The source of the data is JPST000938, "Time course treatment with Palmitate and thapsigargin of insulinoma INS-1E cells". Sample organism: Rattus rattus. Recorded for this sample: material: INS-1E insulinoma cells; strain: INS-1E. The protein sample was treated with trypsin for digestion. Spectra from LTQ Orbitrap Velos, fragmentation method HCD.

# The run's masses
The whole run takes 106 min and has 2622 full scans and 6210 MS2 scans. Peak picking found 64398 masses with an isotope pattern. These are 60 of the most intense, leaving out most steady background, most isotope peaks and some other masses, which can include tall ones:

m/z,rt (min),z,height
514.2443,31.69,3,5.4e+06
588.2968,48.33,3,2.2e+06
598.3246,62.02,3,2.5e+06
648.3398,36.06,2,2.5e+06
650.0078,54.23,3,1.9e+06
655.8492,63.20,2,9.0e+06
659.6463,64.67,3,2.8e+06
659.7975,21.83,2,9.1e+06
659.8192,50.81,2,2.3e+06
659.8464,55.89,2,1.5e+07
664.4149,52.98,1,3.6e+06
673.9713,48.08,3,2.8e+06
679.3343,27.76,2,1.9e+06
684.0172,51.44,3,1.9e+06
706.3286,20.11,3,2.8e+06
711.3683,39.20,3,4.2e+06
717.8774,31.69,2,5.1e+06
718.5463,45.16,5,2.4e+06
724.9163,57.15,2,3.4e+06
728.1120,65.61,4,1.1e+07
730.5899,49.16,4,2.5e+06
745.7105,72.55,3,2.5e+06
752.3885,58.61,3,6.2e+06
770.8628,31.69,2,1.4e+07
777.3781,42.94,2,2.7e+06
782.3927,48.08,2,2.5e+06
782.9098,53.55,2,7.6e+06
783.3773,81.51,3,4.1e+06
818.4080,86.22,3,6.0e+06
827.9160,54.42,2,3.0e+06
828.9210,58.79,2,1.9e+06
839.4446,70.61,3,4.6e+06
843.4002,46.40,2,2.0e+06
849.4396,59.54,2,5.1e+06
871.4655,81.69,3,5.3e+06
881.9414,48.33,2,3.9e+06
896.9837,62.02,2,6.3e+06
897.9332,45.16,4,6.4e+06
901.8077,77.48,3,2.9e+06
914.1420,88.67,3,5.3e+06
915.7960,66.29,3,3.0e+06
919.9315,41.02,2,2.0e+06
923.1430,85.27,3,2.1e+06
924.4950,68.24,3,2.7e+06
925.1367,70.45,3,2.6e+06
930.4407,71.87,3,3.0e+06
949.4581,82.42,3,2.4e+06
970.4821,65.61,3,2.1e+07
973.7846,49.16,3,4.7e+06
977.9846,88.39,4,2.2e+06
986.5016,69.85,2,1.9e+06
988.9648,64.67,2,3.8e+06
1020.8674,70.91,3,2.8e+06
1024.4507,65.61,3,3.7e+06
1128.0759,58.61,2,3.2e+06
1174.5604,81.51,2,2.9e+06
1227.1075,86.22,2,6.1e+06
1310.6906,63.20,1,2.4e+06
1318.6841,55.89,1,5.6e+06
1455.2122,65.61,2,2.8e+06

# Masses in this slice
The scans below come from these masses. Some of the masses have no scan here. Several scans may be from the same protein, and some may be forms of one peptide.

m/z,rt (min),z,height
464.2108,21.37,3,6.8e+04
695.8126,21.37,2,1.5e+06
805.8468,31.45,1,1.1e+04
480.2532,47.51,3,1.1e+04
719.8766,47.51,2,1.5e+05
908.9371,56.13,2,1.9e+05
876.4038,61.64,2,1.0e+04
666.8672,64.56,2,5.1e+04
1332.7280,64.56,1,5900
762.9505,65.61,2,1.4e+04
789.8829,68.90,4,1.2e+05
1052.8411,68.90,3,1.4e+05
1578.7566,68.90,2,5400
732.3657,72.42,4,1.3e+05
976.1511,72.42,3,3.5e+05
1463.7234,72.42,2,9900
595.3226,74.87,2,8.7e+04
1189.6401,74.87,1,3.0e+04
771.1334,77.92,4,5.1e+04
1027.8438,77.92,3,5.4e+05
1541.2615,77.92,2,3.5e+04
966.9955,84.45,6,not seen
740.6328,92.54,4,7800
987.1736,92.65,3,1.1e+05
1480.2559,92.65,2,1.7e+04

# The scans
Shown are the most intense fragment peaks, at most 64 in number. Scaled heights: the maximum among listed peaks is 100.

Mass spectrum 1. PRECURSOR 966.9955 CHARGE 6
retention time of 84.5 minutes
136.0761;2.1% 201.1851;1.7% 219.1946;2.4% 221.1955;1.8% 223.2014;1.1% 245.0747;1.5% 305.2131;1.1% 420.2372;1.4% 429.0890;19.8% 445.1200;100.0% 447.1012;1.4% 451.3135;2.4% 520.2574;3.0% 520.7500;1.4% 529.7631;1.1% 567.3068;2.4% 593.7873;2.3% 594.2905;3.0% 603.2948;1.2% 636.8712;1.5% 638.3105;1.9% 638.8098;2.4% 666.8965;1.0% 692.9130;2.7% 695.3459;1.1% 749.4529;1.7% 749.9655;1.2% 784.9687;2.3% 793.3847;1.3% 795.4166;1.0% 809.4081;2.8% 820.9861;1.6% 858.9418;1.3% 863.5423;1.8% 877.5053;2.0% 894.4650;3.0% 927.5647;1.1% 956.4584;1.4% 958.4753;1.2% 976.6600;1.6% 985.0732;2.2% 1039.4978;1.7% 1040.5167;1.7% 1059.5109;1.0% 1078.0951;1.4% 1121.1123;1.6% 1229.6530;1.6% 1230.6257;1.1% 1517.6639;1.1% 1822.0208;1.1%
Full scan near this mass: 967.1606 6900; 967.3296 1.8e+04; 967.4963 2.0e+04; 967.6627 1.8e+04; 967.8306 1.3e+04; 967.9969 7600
Annotation: no ion series assigned
Putative peptide: no peptide assigned

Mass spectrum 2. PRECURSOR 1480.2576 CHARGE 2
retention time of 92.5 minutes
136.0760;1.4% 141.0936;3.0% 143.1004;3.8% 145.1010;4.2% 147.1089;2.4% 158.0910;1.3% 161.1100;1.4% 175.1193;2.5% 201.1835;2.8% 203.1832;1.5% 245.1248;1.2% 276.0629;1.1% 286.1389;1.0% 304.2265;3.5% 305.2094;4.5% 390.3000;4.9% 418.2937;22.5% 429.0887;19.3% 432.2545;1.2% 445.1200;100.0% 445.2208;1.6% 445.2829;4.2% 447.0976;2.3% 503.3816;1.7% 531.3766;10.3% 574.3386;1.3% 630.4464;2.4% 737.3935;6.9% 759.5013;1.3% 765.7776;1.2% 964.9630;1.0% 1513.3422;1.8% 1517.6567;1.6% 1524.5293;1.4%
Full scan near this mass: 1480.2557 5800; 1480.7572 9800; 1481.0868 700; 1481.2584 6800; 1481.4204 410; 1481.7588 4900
Annotation: 136.0760 is immonium Y, 158.0910 is y1-NH3+, 175.1193 is y1+, 245.1248 is y2-NH3+, 286.1389 is int(VEG), 305.2094 is whole tag, 390.3000 is a1+, 418.2937 is b1+, 432.2545 is y4+, 503.3816 is a2+, 531.3766 is b2+, 574.3386 is y6+, 630.4464 is b3+, 737.3935 is y7+, 759.5013 is b4+
Putative peptide: (+304.21)-ILVEGIGEVQEYVDVC(+57.02)DYAAGLSR
Chance of being right: 90%

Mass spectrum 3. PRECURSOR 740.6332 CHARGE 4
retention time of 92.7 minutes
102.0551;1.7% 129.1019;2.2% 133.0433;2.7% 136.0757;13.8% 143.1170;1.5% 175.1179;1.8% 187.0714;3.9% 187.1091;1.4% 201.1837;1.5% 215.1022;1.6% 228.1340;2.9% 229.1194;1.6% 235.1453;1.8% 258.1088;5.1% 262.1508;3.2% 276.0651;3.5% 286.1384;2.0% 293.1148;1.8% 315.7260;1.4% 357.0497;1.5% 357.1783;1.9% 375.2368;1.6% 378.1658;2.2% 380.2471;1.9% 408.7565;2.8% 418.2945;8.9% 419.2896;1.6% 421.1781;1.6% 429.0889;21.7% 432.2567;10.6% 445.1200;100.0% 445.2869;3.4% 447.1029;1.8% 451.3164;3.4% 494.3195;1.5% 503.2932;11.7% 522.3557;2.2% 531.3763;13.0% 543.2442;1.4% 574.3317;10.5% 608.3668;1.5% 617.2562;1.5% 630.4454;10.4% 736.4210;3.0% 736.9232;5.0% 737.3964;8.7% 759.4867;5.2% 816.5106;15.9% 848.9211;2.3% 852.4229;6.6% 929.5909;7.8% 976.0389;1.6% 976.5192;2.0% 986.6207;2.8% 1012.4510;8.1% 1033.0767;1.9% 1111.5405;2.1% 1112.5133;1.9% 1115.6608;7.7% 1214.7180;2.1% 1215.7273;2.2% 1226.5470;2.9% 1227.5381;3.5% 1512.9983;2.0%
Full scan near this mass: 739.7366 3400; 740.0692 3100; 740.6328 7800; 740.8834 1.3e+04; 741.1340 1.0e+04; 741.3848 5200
The same neutral mass as scan 2, at another charge and at about the same time. Shared peaks include scan 2's b1+, b2+, b3+, b4+, y1+, y4+, y6+ and y7+.
Annotation: 102.0551 is immonium E, 133.0433 is immonium C(cam), 136.0757 is immonium Y, 175.1179 is y1+, 187.0714 is int(EG), 187.1091 is int(VD-CO), 215.1022 is int(VD), 228.1340 is int(VQ), 229.1194 is int(VE), 258.1088 is int(QE), 262.1508 is y2+, 276.0651 is int(C(+57.02)D), 286.1384 is int(VEG), 293.1148 is int(EY), 357.1783 is int(EVQ), 375.2368 is y3+, 378.1658 is int(YVD), 418.2945 is b1+, 421.1781 is int(QEY), 432.2567 is y4+, 503.2932 is y5+, 531.3763 is b2+, 574.3317 is y6+, 630.4454 is b3+, 737.3964 is y7+, 759.4867 is b4+, 816.5106 is b5+, 852.4229 is y8+, 929.5909 is b6+, 986.6207 is b7+, 1012.4510 is y9+, 1111.5405 is y10+, 1115.6608 is b8+, 1214.7180 is b9+, 1215.7273 is b9+ isotope, 1226.5470 is y11+, 1227.5381 is y11+ isotope
Putative peptide: (+304.21)-ILVEGIGEVQEYVDVC(+57.02)DYAAGLSR
Chance of being right: 99%

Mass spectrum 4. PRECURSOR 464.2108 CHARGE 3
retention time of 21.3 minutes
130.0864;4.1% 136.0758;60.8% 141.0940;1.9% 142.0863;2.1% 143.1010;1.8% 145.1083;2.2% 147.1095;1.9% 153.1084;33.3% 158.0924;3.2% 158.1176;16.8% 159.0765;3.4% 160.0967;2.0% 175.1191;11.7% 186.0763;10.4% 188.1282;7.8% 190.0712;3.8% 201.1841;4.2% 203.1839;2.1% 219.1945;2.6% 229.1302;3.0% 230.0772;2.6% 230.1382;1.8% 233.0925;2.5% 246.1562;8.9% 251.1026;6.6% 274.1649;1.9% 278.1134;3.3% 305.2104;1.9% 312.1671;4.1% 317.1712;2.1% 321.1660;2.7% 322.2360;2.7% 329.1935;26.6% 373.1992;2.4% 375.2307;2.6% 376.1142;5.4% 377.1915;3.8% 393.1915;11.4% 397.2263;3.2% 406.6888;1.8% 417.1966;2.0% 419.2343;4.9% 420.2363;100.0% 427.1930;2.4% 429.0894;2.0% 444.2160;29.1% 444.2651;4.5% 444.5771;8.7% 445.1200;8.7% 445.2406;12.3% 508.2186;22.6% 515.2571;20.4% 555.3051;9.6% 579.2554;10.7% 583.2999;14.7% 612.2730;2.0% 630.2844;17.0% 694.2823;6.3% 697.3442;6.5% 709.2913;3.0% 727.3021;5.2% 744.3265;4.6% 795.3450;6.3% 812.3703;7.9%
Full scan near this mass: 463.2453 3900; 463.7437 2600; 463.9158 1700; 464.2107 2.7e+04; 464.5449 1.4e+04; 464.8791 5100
Annotation: 136.0758 is immonium Y, 158.0924 is y1-NH3+, 175.1191 is y1+, 229.1302 is y2-NH3+, 230.0772 is int(ND), 246.1562 is y2+, 278.1134 is int(YN), 305.2104 is whole tag, 329.1935 is y3-CH4SO+, 393.1915 is y3+, 420.2363 is b1+, 444.2160 is y4-CH4SO+, 508.2186 is y4+, 515.2571 is y5-CH4SO+, 555.3051 is a2+, 579.2554 is y5+, 583.2999 is b2+, 630.2844 is y6-CH4SO+, 694.2823 is y6+, 697.3442 is b3+, 744.3265 is y7-CH4SO+, 795.3450 is b4-NH3+, 812.3703 is b4+
Putative peptide: (+304.21)-DYNDADM(+15.99)AR
Chance of being right: 99%

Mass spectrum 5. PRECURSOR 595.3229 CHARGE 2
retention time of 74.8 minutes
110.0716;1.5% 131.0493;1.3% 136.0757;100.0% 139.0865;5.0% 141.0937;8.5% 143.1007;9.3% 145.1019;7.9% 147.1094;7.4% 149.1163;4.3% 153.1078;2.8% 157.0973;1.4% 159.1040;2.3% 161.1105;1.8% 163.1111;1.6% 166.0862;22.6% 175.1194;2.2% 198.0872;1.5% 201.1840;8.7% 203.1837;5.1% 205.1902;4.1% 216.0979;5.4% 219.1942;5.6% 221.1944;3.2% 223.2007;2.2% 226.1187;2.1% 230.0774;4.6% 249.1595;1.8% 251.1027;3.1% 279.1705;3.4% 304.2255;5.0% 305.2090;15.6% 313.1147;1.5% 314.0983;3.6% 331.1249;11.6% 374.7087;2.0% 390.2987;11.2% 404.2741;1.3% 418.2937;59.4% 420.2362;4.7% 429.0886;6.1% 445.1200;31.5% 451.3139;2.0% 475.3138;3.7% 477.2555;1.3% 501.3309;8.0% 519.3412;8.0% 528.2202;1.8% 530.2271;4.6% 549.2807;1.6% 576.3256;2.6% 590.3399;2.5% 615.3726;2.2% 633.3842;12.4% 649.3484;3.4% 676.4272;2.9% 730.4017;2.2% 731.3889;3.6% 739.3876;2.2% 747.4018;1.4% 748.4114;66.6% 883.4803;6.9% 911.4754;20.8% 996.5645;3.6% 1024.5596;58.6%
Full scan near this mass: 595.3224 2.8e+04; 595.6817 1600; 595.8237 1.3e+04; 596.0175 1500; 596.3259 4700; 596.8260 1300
Annotation: 136.0757 is immonium Y, 166.0862 is y1+, 198.0872 is int(TN-H2O), 216.0979 is int(TN), 230.0774 is int(ND), 279.1705 is y2+, 305.2090 is whole tag, 313.1147 is int(TND-H2O), 331.1249 is int(TND), 390.2987 is a1+, 418.2937 is b1+, 501.3309 is b2-H2O+, 519.3412 is b2+, 615.3726 is b3-H2O+, 633.3842 is b3+, 730.4017 is b4-H2O+, 731.3889 is b4-NH3+, 748.4114 is b4+, 883.4803 is a5+, 911.4754 is b5+, 996.5645 is a6+, 1024.5596 is b6+
Putative peptide: (+304.21)-ITNDYIF
Chance of being right: 99%

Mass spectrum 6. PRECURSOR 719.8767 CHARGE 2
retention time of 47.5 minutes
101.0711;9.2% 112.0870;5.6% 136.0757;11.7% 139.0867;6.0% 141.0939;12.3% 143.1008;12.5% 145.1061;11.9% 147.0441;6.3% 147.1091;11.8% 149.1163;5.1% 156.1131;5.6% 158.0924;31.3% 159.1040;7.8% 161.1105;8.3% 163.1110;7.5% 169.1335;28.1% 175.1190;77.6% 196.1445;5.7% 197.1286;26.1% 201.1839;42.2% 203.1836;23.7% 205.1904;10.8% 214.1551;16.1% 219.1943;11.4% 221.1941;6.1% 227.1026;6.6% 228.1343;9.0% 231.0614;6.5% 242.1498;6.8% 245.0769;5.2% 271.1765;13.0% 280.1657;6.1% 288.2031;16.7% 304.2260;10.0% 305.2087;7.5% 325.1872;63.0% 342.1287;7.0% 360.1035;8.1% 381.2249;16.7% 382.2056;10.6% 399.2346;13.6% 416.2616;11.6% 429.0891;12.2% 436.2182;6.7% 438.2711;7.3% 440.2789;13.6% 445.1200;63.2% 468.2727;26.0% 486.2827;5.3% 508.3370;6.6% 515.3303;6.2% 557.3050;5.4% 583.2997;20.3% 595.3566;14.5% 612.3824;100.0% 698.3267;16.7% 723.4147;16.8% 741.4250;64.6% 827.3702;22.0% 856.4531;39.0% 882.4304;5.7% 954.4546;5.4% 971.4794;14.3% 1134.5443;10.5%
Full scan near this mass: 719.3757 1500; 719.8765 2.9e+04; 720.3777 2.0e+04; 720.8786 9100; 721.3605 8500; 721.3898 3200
Annotation: 101.0711 is immonium Q, 112.0870 is immonium R-NH3, 136.0757 is immonium Y, 158.0924 is y1-NH3+, 169.1335 is int(PV-CO), 175.1190 is y1+, 197.1286 is int(PV), 214.1551 is int(QI-CO), 227.1026 is int(EP), 228.1343 is int(VQ), 231.0614 is int(N(+0.98)D), 242.1498 is int(QI), 245.0769 is int(DE), 271.1765 is y2-NH3+, 288.2031 is y2+, 305.2087 is whole tag, 325.1872 is int(PVQ), 342.1287 is int(DEP), 360.1035 is int(N(+0.98)DE), 399.2346 is y3-NH3+, 416.2616 is y3+, 438.2711 is int(PVQI), 440.2789 is a1+, 468.2727 is b1+, 515.3303 is y4+, 583.2997 is b2+, 595.3566 is y5-NH3+, 612.3824 is y5+, 698.3267 is b3+, 723.4147 is y6-H2O+, 741.4250 is y6+, 827.3702 is b4+, 856.4531 is y7+, 954.4546 is y8-NH3+, 971.4794 is y8+
Putative peptide: (+304.21)-YN(+0.98)DEPVQIR
Chance of being right: 99%

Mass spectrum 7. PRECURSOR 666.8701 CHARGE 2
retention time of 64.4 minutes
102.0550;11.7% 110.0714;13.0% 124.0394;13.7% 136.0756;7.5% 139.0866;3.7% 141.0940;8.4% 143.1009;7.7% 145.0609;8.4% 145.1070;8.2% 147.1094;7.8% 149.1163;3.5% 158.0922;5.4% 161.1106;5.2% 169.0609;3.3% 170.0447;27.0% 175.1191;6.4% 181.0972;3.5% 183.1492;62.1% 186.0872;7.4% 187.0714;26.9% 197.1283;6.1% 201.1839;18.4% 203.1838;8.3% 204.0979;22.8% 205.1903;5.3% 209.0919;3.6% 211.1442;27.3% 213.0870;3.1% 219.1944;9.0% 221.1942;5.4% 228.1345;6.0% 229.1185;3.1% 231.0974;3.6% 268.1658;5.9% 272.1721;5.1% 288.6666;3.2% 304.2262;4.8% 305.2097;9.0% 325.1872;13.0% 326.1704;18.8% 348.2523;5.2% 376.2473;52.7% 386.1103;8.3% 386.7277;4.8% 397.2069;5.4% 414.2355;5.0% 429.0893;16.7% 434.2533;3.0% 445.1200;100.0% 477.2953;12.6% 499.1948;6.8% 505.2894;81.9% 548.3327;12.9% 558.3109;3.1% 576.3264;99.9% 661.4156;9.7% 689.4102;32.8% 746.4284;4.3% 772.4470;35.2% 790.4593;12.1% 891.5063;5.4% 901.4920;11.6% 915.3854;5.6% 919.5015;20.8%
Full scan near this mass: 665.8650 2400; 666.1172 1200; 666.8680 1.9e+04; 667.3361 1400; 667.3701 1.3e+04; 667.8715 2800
Annotation: 102.0550 is immonium E, 183.1492 is int(PL-CO), 186.0872 is y2-H2O+, 187.0714 is y2-NH3+, 204.0979 is y2+, 211.1442 is int(PL), 213.0870 is int(TE-H2O), 228.1345 is int(LN), 231.0974 is int(TE), 305.2097 is whole tag, 325.1872 is int(PLN), 348.2523 is a1+, 376.2473 is b1+, 397.2069 is y4-NH3+, 414.2355 is y4+, 477.2953 is a2+, 505.2894 is b2+, 548.3327 is a3+, 558.3109 is b3-H2O+, 576.3264 is b3+, 661.4156 is a4+, 689.4102 is b4+, 772.4470 is b5-H2O+, 790.4593 is b5+, 891.5063 is a6+, 901.4920 is b6-H2O+, 919.5015 is b6+
Putative peptide: (+304.21)-AEALTEPLNA
Chance of being right: 99%

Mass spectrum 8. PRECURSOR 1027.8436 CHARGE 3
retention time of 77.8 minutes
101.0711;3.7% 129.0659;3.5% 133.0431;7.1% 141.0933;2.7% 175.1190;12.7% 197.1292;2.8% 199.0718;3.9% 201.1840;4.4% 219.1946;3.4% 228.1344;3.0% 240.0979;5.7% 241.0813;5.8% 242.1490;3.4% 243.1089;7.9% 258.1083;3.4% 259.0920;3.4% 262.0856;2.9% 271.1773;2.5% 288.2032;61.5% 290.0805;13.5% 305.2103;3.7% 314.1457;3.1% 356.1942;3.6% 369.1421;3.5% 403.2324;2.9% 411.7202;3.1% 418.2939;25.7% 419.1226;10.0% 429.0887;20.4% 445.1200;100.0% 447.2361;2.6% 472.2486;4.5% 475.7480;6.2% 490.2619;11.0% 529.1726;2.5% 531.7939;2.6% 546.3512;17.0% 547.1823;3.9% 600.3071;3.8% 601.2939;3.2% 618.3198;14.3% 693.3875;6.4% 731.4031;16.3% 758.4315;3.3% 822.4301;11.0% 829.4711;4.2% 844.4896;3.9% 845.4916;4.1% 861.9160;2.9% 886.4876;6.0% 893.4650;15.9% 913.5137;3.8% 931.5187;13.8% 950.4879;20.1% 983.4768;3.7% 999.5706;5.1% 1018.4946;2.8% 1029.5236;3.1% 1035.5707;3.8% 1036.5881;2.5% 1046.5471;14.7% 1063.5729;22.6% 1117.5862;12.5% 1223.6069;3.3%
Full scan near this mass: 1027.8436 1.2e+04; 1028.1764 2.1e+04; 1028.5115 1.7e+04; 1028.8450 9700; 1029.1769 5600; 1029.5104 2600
Annotation: 101.0711 is immonium Q, 129.0659 is int(AG), 133.0431 is immonium C(cam), 175.1190 is y1+, 228.1344 is int(LN), 240.0979 is int(EQ-H2O), 241.0813 is int(EE-H2O), 242.1490 is int(QL), 243.1089 is int(NQ), 258.1083 is int(EQ), 259.0920 is int(EE), 262.0856 is int(C(+57.02)E-CO), 271.1773 is y2-NH3+, 288.2032 is y2+, 290.0805 is int(C(+57.02)E), 305.2103 is whole tag, 314.1457 is int(NQA), 356.1942 is int(QLN), 403.2324 is y3+, 418.2939 is b1+, 419.1226 is int(C(+57.02)EE), 472.2486 is y4-H2O+, 490.2619 is y4+, 546.3512 is b2+, 547.1823 is int(C(+57.02)EEQ), 600.3071 is y5-H2O+, 601.2939 is y5-NH3+, 618.3198 is y5+, 693.3875 is b3+, 731.4031 is y6+, 758.4315 is b4-CH4SO+, 822.4301 is b4+, 829.4711 is b5-CH4SO+, 844.4896 is y7+, 845.4916 is y7+ isotope, 886.4876 is b6-CH4SO+, 893.4650 is b5+, 913.5137 is y8-H2O+, 931.5187 is y8+, 950.4879 is b6+, 999.5706 is b7-CH4SO+, 1029.5236 is y9-NH3+, 1035.5707 is a7+, 1036.5881 is a7+ isotope, 1046.5471 is y9+, 1063.5729 is b7+, 1117.5862 is y10+, 1223.6069 is b8+
Putative peptide: (+304.21)-LQM(+15.99)EAGLC(+57.02)EEQLNQADSLLQSDIR
Chance of being right: 99%

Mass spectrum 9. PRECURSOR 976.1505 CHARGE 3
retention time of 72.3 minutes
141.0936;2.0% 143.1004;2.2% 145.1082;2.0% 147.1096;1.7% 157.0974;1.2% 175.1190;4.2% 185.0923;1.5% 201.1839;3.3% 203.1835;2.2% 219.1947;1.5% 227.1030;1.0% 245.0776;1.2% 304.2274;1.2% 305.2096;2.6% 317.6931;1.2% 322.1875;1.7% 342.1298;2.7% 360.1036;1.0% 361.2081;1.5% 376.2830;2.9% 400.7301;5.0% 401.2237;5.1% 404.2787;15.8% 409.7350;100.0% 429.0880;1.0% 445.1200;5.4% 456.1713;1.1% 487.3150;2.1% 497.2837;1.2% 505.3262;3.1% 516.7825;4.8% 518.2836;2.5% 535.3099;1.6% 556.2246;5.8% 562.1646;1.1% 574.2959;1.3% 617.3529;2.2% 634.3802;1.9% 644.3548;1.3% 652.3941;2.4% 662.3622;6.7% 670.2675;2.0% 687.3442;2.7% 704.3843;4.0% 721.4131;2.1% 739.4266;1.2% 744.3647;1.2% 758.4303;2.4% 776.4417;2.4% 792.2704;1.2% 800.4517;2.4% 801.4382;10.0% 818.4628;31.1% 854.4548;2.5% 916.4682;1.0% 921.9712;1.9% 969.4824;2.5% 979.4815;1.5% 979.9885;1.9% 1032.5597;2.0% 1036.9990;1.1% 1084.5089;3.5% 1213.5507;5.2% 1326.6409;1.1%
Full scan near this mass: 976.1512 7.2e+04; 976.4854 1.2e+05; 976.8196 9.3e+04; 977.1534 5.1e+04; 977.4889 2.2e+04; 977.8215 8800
Annotation: 157.0974 is int(VG), 175.1190 is y1+, 185.0923 is int(PS), 227.1030 is int(PE), 245.0776 is int(DE), 305.2096 is whole tag, 317.6931 is y5++, 322.1875 is y2+, 342.1298 is int(PED), 360.1036 is int(DDE), 361.2081 is y6++, 376.2830 is a1+, 400.7301 is y7-H2O++, 401.2237 is y7-NH3++, 404.2787 is b1+, 409.7350 is y7++, 456.1713 is int(NPED), 487.3150 is b2-H2O+, 497.2837 is int(PSVGR), 505.3262 is b2+, 516.7825 is y9++, 518.2836 is y4-NH3+, 535.3099 is y4+, 556.2246 is int(PEDVD), 574.2959 is y10++, 617.3529 is y5-NH3+, 634.3802 is y5+, 644.3548 is int(PSVGRF), 652.3941 is b3+, 687.3442 is y12++, 704.3843 is y6-NH3+, 721.4131 is y6+, 739.4266 is b4+, 744.3647 is y13++, 800.4517 is y7-H2O+, 801.4382 is y7-NH3+, 818.4628 is y7+, 854.4548 is b5+, 916.4682 is y8-NH3+, 921.9712 is y16++, 969.4824 is b6+, 979.4815 is y17++, 979.9885 is y17++ isotope, 1032.5597 is y9+, 1036.9990 is y18++, 1084.5089 is b7+, 1213.5507 is b8+, 1326.6409 is b9+
Putative peptide: (+304.21)-VTFSDDDEIINPEDVDPSVGRFR
Chance of being right: 99%

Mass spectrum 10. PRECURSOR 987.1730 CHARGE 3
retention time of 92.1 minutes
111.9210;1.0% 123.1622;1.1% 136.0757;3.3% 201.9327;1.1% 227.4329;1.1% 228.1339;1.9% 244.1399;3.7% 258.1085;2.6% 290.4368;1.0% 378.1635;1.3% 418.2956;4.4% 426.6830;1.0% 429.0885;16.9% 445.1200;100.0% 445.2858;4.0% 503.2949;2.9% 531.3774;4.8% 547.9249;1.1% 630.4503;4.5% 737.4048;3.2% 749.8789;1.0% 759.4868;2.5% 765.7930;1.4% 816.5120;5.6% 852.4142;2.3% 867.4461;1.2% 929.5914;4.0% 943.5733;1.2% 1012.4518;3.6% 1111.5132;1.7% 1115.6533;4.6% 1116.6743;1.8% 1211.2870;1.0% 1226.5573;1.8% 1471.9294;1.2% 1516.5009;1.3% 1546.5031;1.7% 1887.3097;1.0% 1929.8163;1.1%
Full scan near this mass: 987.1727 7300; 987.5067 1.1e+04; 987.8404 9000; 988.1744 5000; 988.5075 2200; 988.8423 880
The same neutral mass as scan 2, in a different charge state and at about the same time. Shared peaks include that scan's b1+, b2+, b3+, b4+ and y7+.
Annotation: 136.0757 is immonium Y, 228.1339 is int(GIG), 244.1399 is y2-H2O+, 378.1635 is int(YVD), 418.2956 is b1+, 503.2949 is y5+, 531.3774 is b2+, 630.4503 is b3+, 737.4048 is y7+, 759.4868 is b4+, 816.5120 is b5+, 852.4142 is y8+, 929.5914 is b6+, 1012.4518 is y9+, 1111.5132 is y10+, 1115.6533 is b8+, 1116.6743 is b8+ isotope, 1226.5573 is y11+
Putative peptide: (+304.21)-ILVEGIGEVQEYVDVC(+57.02)DYAAGLSR
Chance of being right: 99%

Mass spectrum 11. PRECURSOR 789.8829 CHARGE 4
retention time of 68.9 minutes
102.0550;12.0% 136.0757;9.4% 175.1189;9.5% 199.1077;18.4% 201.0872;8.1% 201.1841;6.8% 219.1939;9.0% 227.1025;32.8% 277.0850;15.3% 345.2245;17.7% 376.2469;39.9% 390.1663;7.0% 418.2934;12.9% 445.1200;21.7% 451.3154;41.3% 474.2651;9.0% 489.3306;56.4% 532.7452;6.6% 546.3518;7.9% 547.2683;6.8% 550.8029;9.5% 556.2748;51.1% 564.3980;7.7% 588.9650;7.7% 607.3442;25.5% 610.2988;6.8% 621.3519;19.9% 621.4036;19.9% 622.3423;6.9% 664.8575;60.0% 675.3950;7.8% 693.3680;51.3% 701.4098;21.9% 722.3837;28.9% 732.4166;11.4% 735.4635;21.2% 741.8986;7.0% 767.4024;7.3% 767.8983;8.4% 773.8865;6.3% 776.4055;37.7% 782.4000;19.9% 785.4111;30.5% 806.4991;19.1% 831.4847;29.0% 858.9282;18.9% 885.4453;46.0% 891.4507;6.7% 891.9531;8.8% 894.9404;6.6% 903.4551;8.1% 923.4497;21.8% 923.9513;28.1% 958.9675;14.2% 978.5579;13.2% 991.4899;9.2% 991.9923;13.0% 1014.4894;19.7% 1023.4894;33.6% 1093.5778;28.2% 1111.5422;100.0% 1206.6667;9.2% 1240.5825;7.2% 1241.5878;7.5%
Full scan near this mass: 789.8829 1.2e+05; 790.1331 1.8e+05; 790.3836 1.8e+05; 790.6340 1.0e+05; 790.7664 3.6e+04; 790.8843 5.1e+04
Annotation: 102.0550 is immonium E, 136.0757 is immonium Y, 175.1189 is y1+, 199.1077 is int(EP-CO), 201.0872 is int(EA), 227.1025 is int(EP), 277.0850 is int(M(+15.99)E), 345.2245 is y3+, 376.2469 is b1+, 390.1663 is int(PEY), 474.2651 is y4+, 489.3306 is b2+, 547.2683 is y9-H2O++, 550.8029 is b8++, 556.2748 is y9++, 607.3442 is b9++, 664.8575 is b10++, 693.3680 is b11++, 701.4098 is b4+, 722.3837 is y6+, 741.8986 is b12++, 773.8865 is precursor-CH4SO++++, 776.4055 is b13-H2O++, 785.4111 is b13++, 858.9282 is b14++, 885.4453 is y7+, 923.4497 is b15++, 923.9513 is b15++ isotope, 958.9675 is b16++, 1014.4894 is y8+, 1023.4894 is b17++, 1111.5422 is y9+, 1240.5825 is y10+, 1241.5878 is y10+ isotope
Putative peptide: (+304.21)-ALPN(+0.98)GRDALDGPSM(+15.99)EAEPEYTFEGLR
Chance of being right: 95%

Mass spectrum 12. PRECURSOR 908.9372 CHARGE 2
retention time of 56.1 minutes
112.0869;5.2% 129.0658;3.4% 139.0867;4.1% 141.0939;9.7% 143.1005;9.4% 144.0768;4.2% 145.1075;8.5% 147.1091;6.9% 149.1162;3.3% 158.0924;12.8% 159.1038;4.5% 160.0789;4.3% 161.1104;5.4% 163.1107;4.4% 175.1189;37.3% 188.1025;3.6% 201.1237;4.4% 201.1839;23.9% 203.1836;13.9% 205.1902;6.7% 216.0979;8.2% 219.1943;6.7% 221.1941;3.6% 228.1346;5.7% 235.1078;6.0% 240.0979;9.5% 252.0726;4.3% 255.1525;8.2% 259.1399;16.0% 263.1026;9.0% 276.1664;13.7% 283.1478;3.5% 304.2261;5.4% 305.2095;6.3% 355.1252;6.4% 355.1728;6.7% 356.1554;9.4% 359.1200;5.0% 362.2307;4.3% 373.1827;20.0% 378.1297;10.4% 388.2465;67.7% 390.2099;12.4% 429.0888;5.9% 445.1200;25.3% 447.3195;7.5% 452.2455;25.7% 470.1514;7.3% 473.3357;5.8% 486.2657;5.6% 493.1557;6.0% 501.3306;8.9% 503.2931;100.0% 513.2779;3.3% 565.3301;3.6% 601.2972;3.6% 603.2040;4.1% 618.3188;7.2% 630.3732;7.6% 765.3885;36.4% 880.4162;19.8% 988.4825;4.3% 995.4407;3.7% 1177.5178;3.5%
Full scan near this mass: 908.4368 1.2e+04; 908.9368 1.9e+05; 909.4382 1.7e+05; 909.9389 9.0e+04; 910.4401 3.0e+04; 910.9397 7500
Annotation: 112.0869 is immonium R-NH3, 158.0924 is y1-NH3+, 175.1189 is y1+, 188.1025 is int(NT-CO), 216.0979 is int(NT), 228.1346 is int(IN), 235.1078 is int(DF-CO), 259.1399 is y2-NH3+, 263.1026 is int(DF), 276.1664 is y2+, 305.2095 is whole tag, 359.1200 is int(QDD), 373.1827 is y3-NH3+, 378.1297 is int(DDF), 390.2099 is y3+, 452.2455 is b1+, 486.2657 is y4-NH3+, 493.1557 is int(DDFD), 501.3306 is b2-CH4SO+, 503.2931 is y4+, 565.3301 is b2+, 601.2972 is y5-NH3+, 618.3188 is y5+, 630.3732 is b3-CH4SO+, 765.3885 is y6+, 880.4162 is y7+, 988.4825 is b6-CH4SO+, 995.4407 is y8+
Putative peptide: (+304.21)-M(+15.99)IEQDDFDINTR
Chance of being right: 99%

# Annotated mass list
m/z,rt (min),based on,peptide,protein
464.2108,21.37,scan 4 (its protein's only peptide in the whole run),(+304.21)-DYNDADM(+15.99)AR,Mesd (rests on one peptide)
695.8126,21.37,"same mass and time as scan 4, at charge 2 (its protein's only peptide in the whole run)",(+304.21)-DYNDADM(+15.99)AR,Mesd (rests on one peptide)
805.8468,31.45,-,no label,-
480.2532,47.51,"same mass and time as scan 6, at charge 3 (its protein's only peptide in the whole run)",(+304.21)-YN(+0.98)DEPVQIR,Vil1 (rests on one peptide)
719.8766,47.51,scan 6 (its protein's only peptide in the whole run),(+304.21)-YN(+0.98)DEPVQIR,Vil1 (rests on one peptide)
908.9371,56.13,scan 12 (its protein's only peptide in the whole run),(+304.21)-M(+15.99)IEQDDFDINTR,Gne (rests on one peptide)
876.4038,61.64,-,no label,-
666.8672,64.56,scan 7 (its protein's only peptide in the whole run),(+304.21)-AEALTEPLNA,Cmtm6 (rests on one peptide)
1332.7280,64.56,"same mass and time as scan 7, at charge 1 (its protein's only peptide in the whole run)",(+304.21)-AEALTEPLNA,Cmtm6 (rests on one peptide)
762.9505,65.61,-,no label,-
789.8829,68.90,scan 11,(+304.21)-ALPN(+0.98)GRDALDGPSM(+15.99)EAEPEYTFEGLR,Plec
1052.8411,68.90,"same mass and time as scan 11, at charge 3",(+304.21)-ALPN(+0.98)GRDALDGPSM(+15.99)EAEPEYTFEGLR,Plec
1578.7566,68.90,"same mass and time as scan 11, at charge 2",(+304.21)-ALPN(+0.98)GRDALDGPSM(+15.99)EAEPEYTFEGLR,Plec
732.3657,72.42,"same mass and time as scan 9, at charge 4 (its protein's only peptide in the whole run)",(+304.21)-VTFSDDDEIINPEDVDPSVGRFR,Ppp1r8 (rests on one peptide)
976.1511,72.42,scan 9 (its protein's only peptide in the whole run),(+304.21)-VTFSDDDEIINPEDVDPSVGRFR,Ppp1r8 (rests on one peptide)
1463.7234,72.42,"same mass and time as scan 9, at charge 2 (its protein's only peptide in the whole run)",(+304.21)-VTFSDDDEIINPEDVDPSVGRFR,Ppp1r8 (rests on one peptide)
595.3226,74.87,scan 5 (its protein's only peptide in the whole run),(+304.21)-ITNDYIF,C10h5orf15 (rests on one peptide)
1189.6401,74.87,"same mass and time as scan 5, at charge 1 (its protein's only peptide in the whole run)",(+304.21)-ITNDYIF,C10h5orf15 (rests on one peptide)
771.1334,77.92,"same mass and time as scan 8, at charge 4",(+304.21)-LQM(+15.99)EAGLC(+57.02)EEQLNQADSLLQSDIR,a variant or close relative of Plec
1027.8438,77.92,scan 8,(+304.21)-LQM(+15.99)EAGLC(+57.02)EEQLNQADSLLQSDIR,a variant or close relative of Plec
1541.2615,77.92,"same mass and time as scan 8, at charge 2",(+304.21)-LQM(+15.99)EAGLC(+57.02)EEQLNQADSLLQSDIR,a variant or close relative of Plec
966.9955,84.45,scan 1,no label,-
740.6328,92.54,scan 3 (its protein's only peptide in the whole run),(+304.21)-ILVEGIGEVQEYVDVC(+57.02)DYAAGLSR,Aldh7a1 (rests on one peptide)
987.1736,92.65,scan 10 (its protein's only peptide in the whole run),(+304.21)-ILVEGIGEVQEYVDVC(+57.02)DYAAGLSR,Aldh7a1 (rests on one peptide)
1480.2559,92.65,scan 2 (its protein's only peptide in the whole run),(+304.21)-ILVEGIGEVQEYVDVC(+57.02)DYAAGLSR,Aldh7a1 (rests on one peptide)

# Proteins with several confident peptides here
- Scans 8 and 11: 2 peptides of Plectin (Plec, P30427, Rattus norvegicus) or of its close relatives.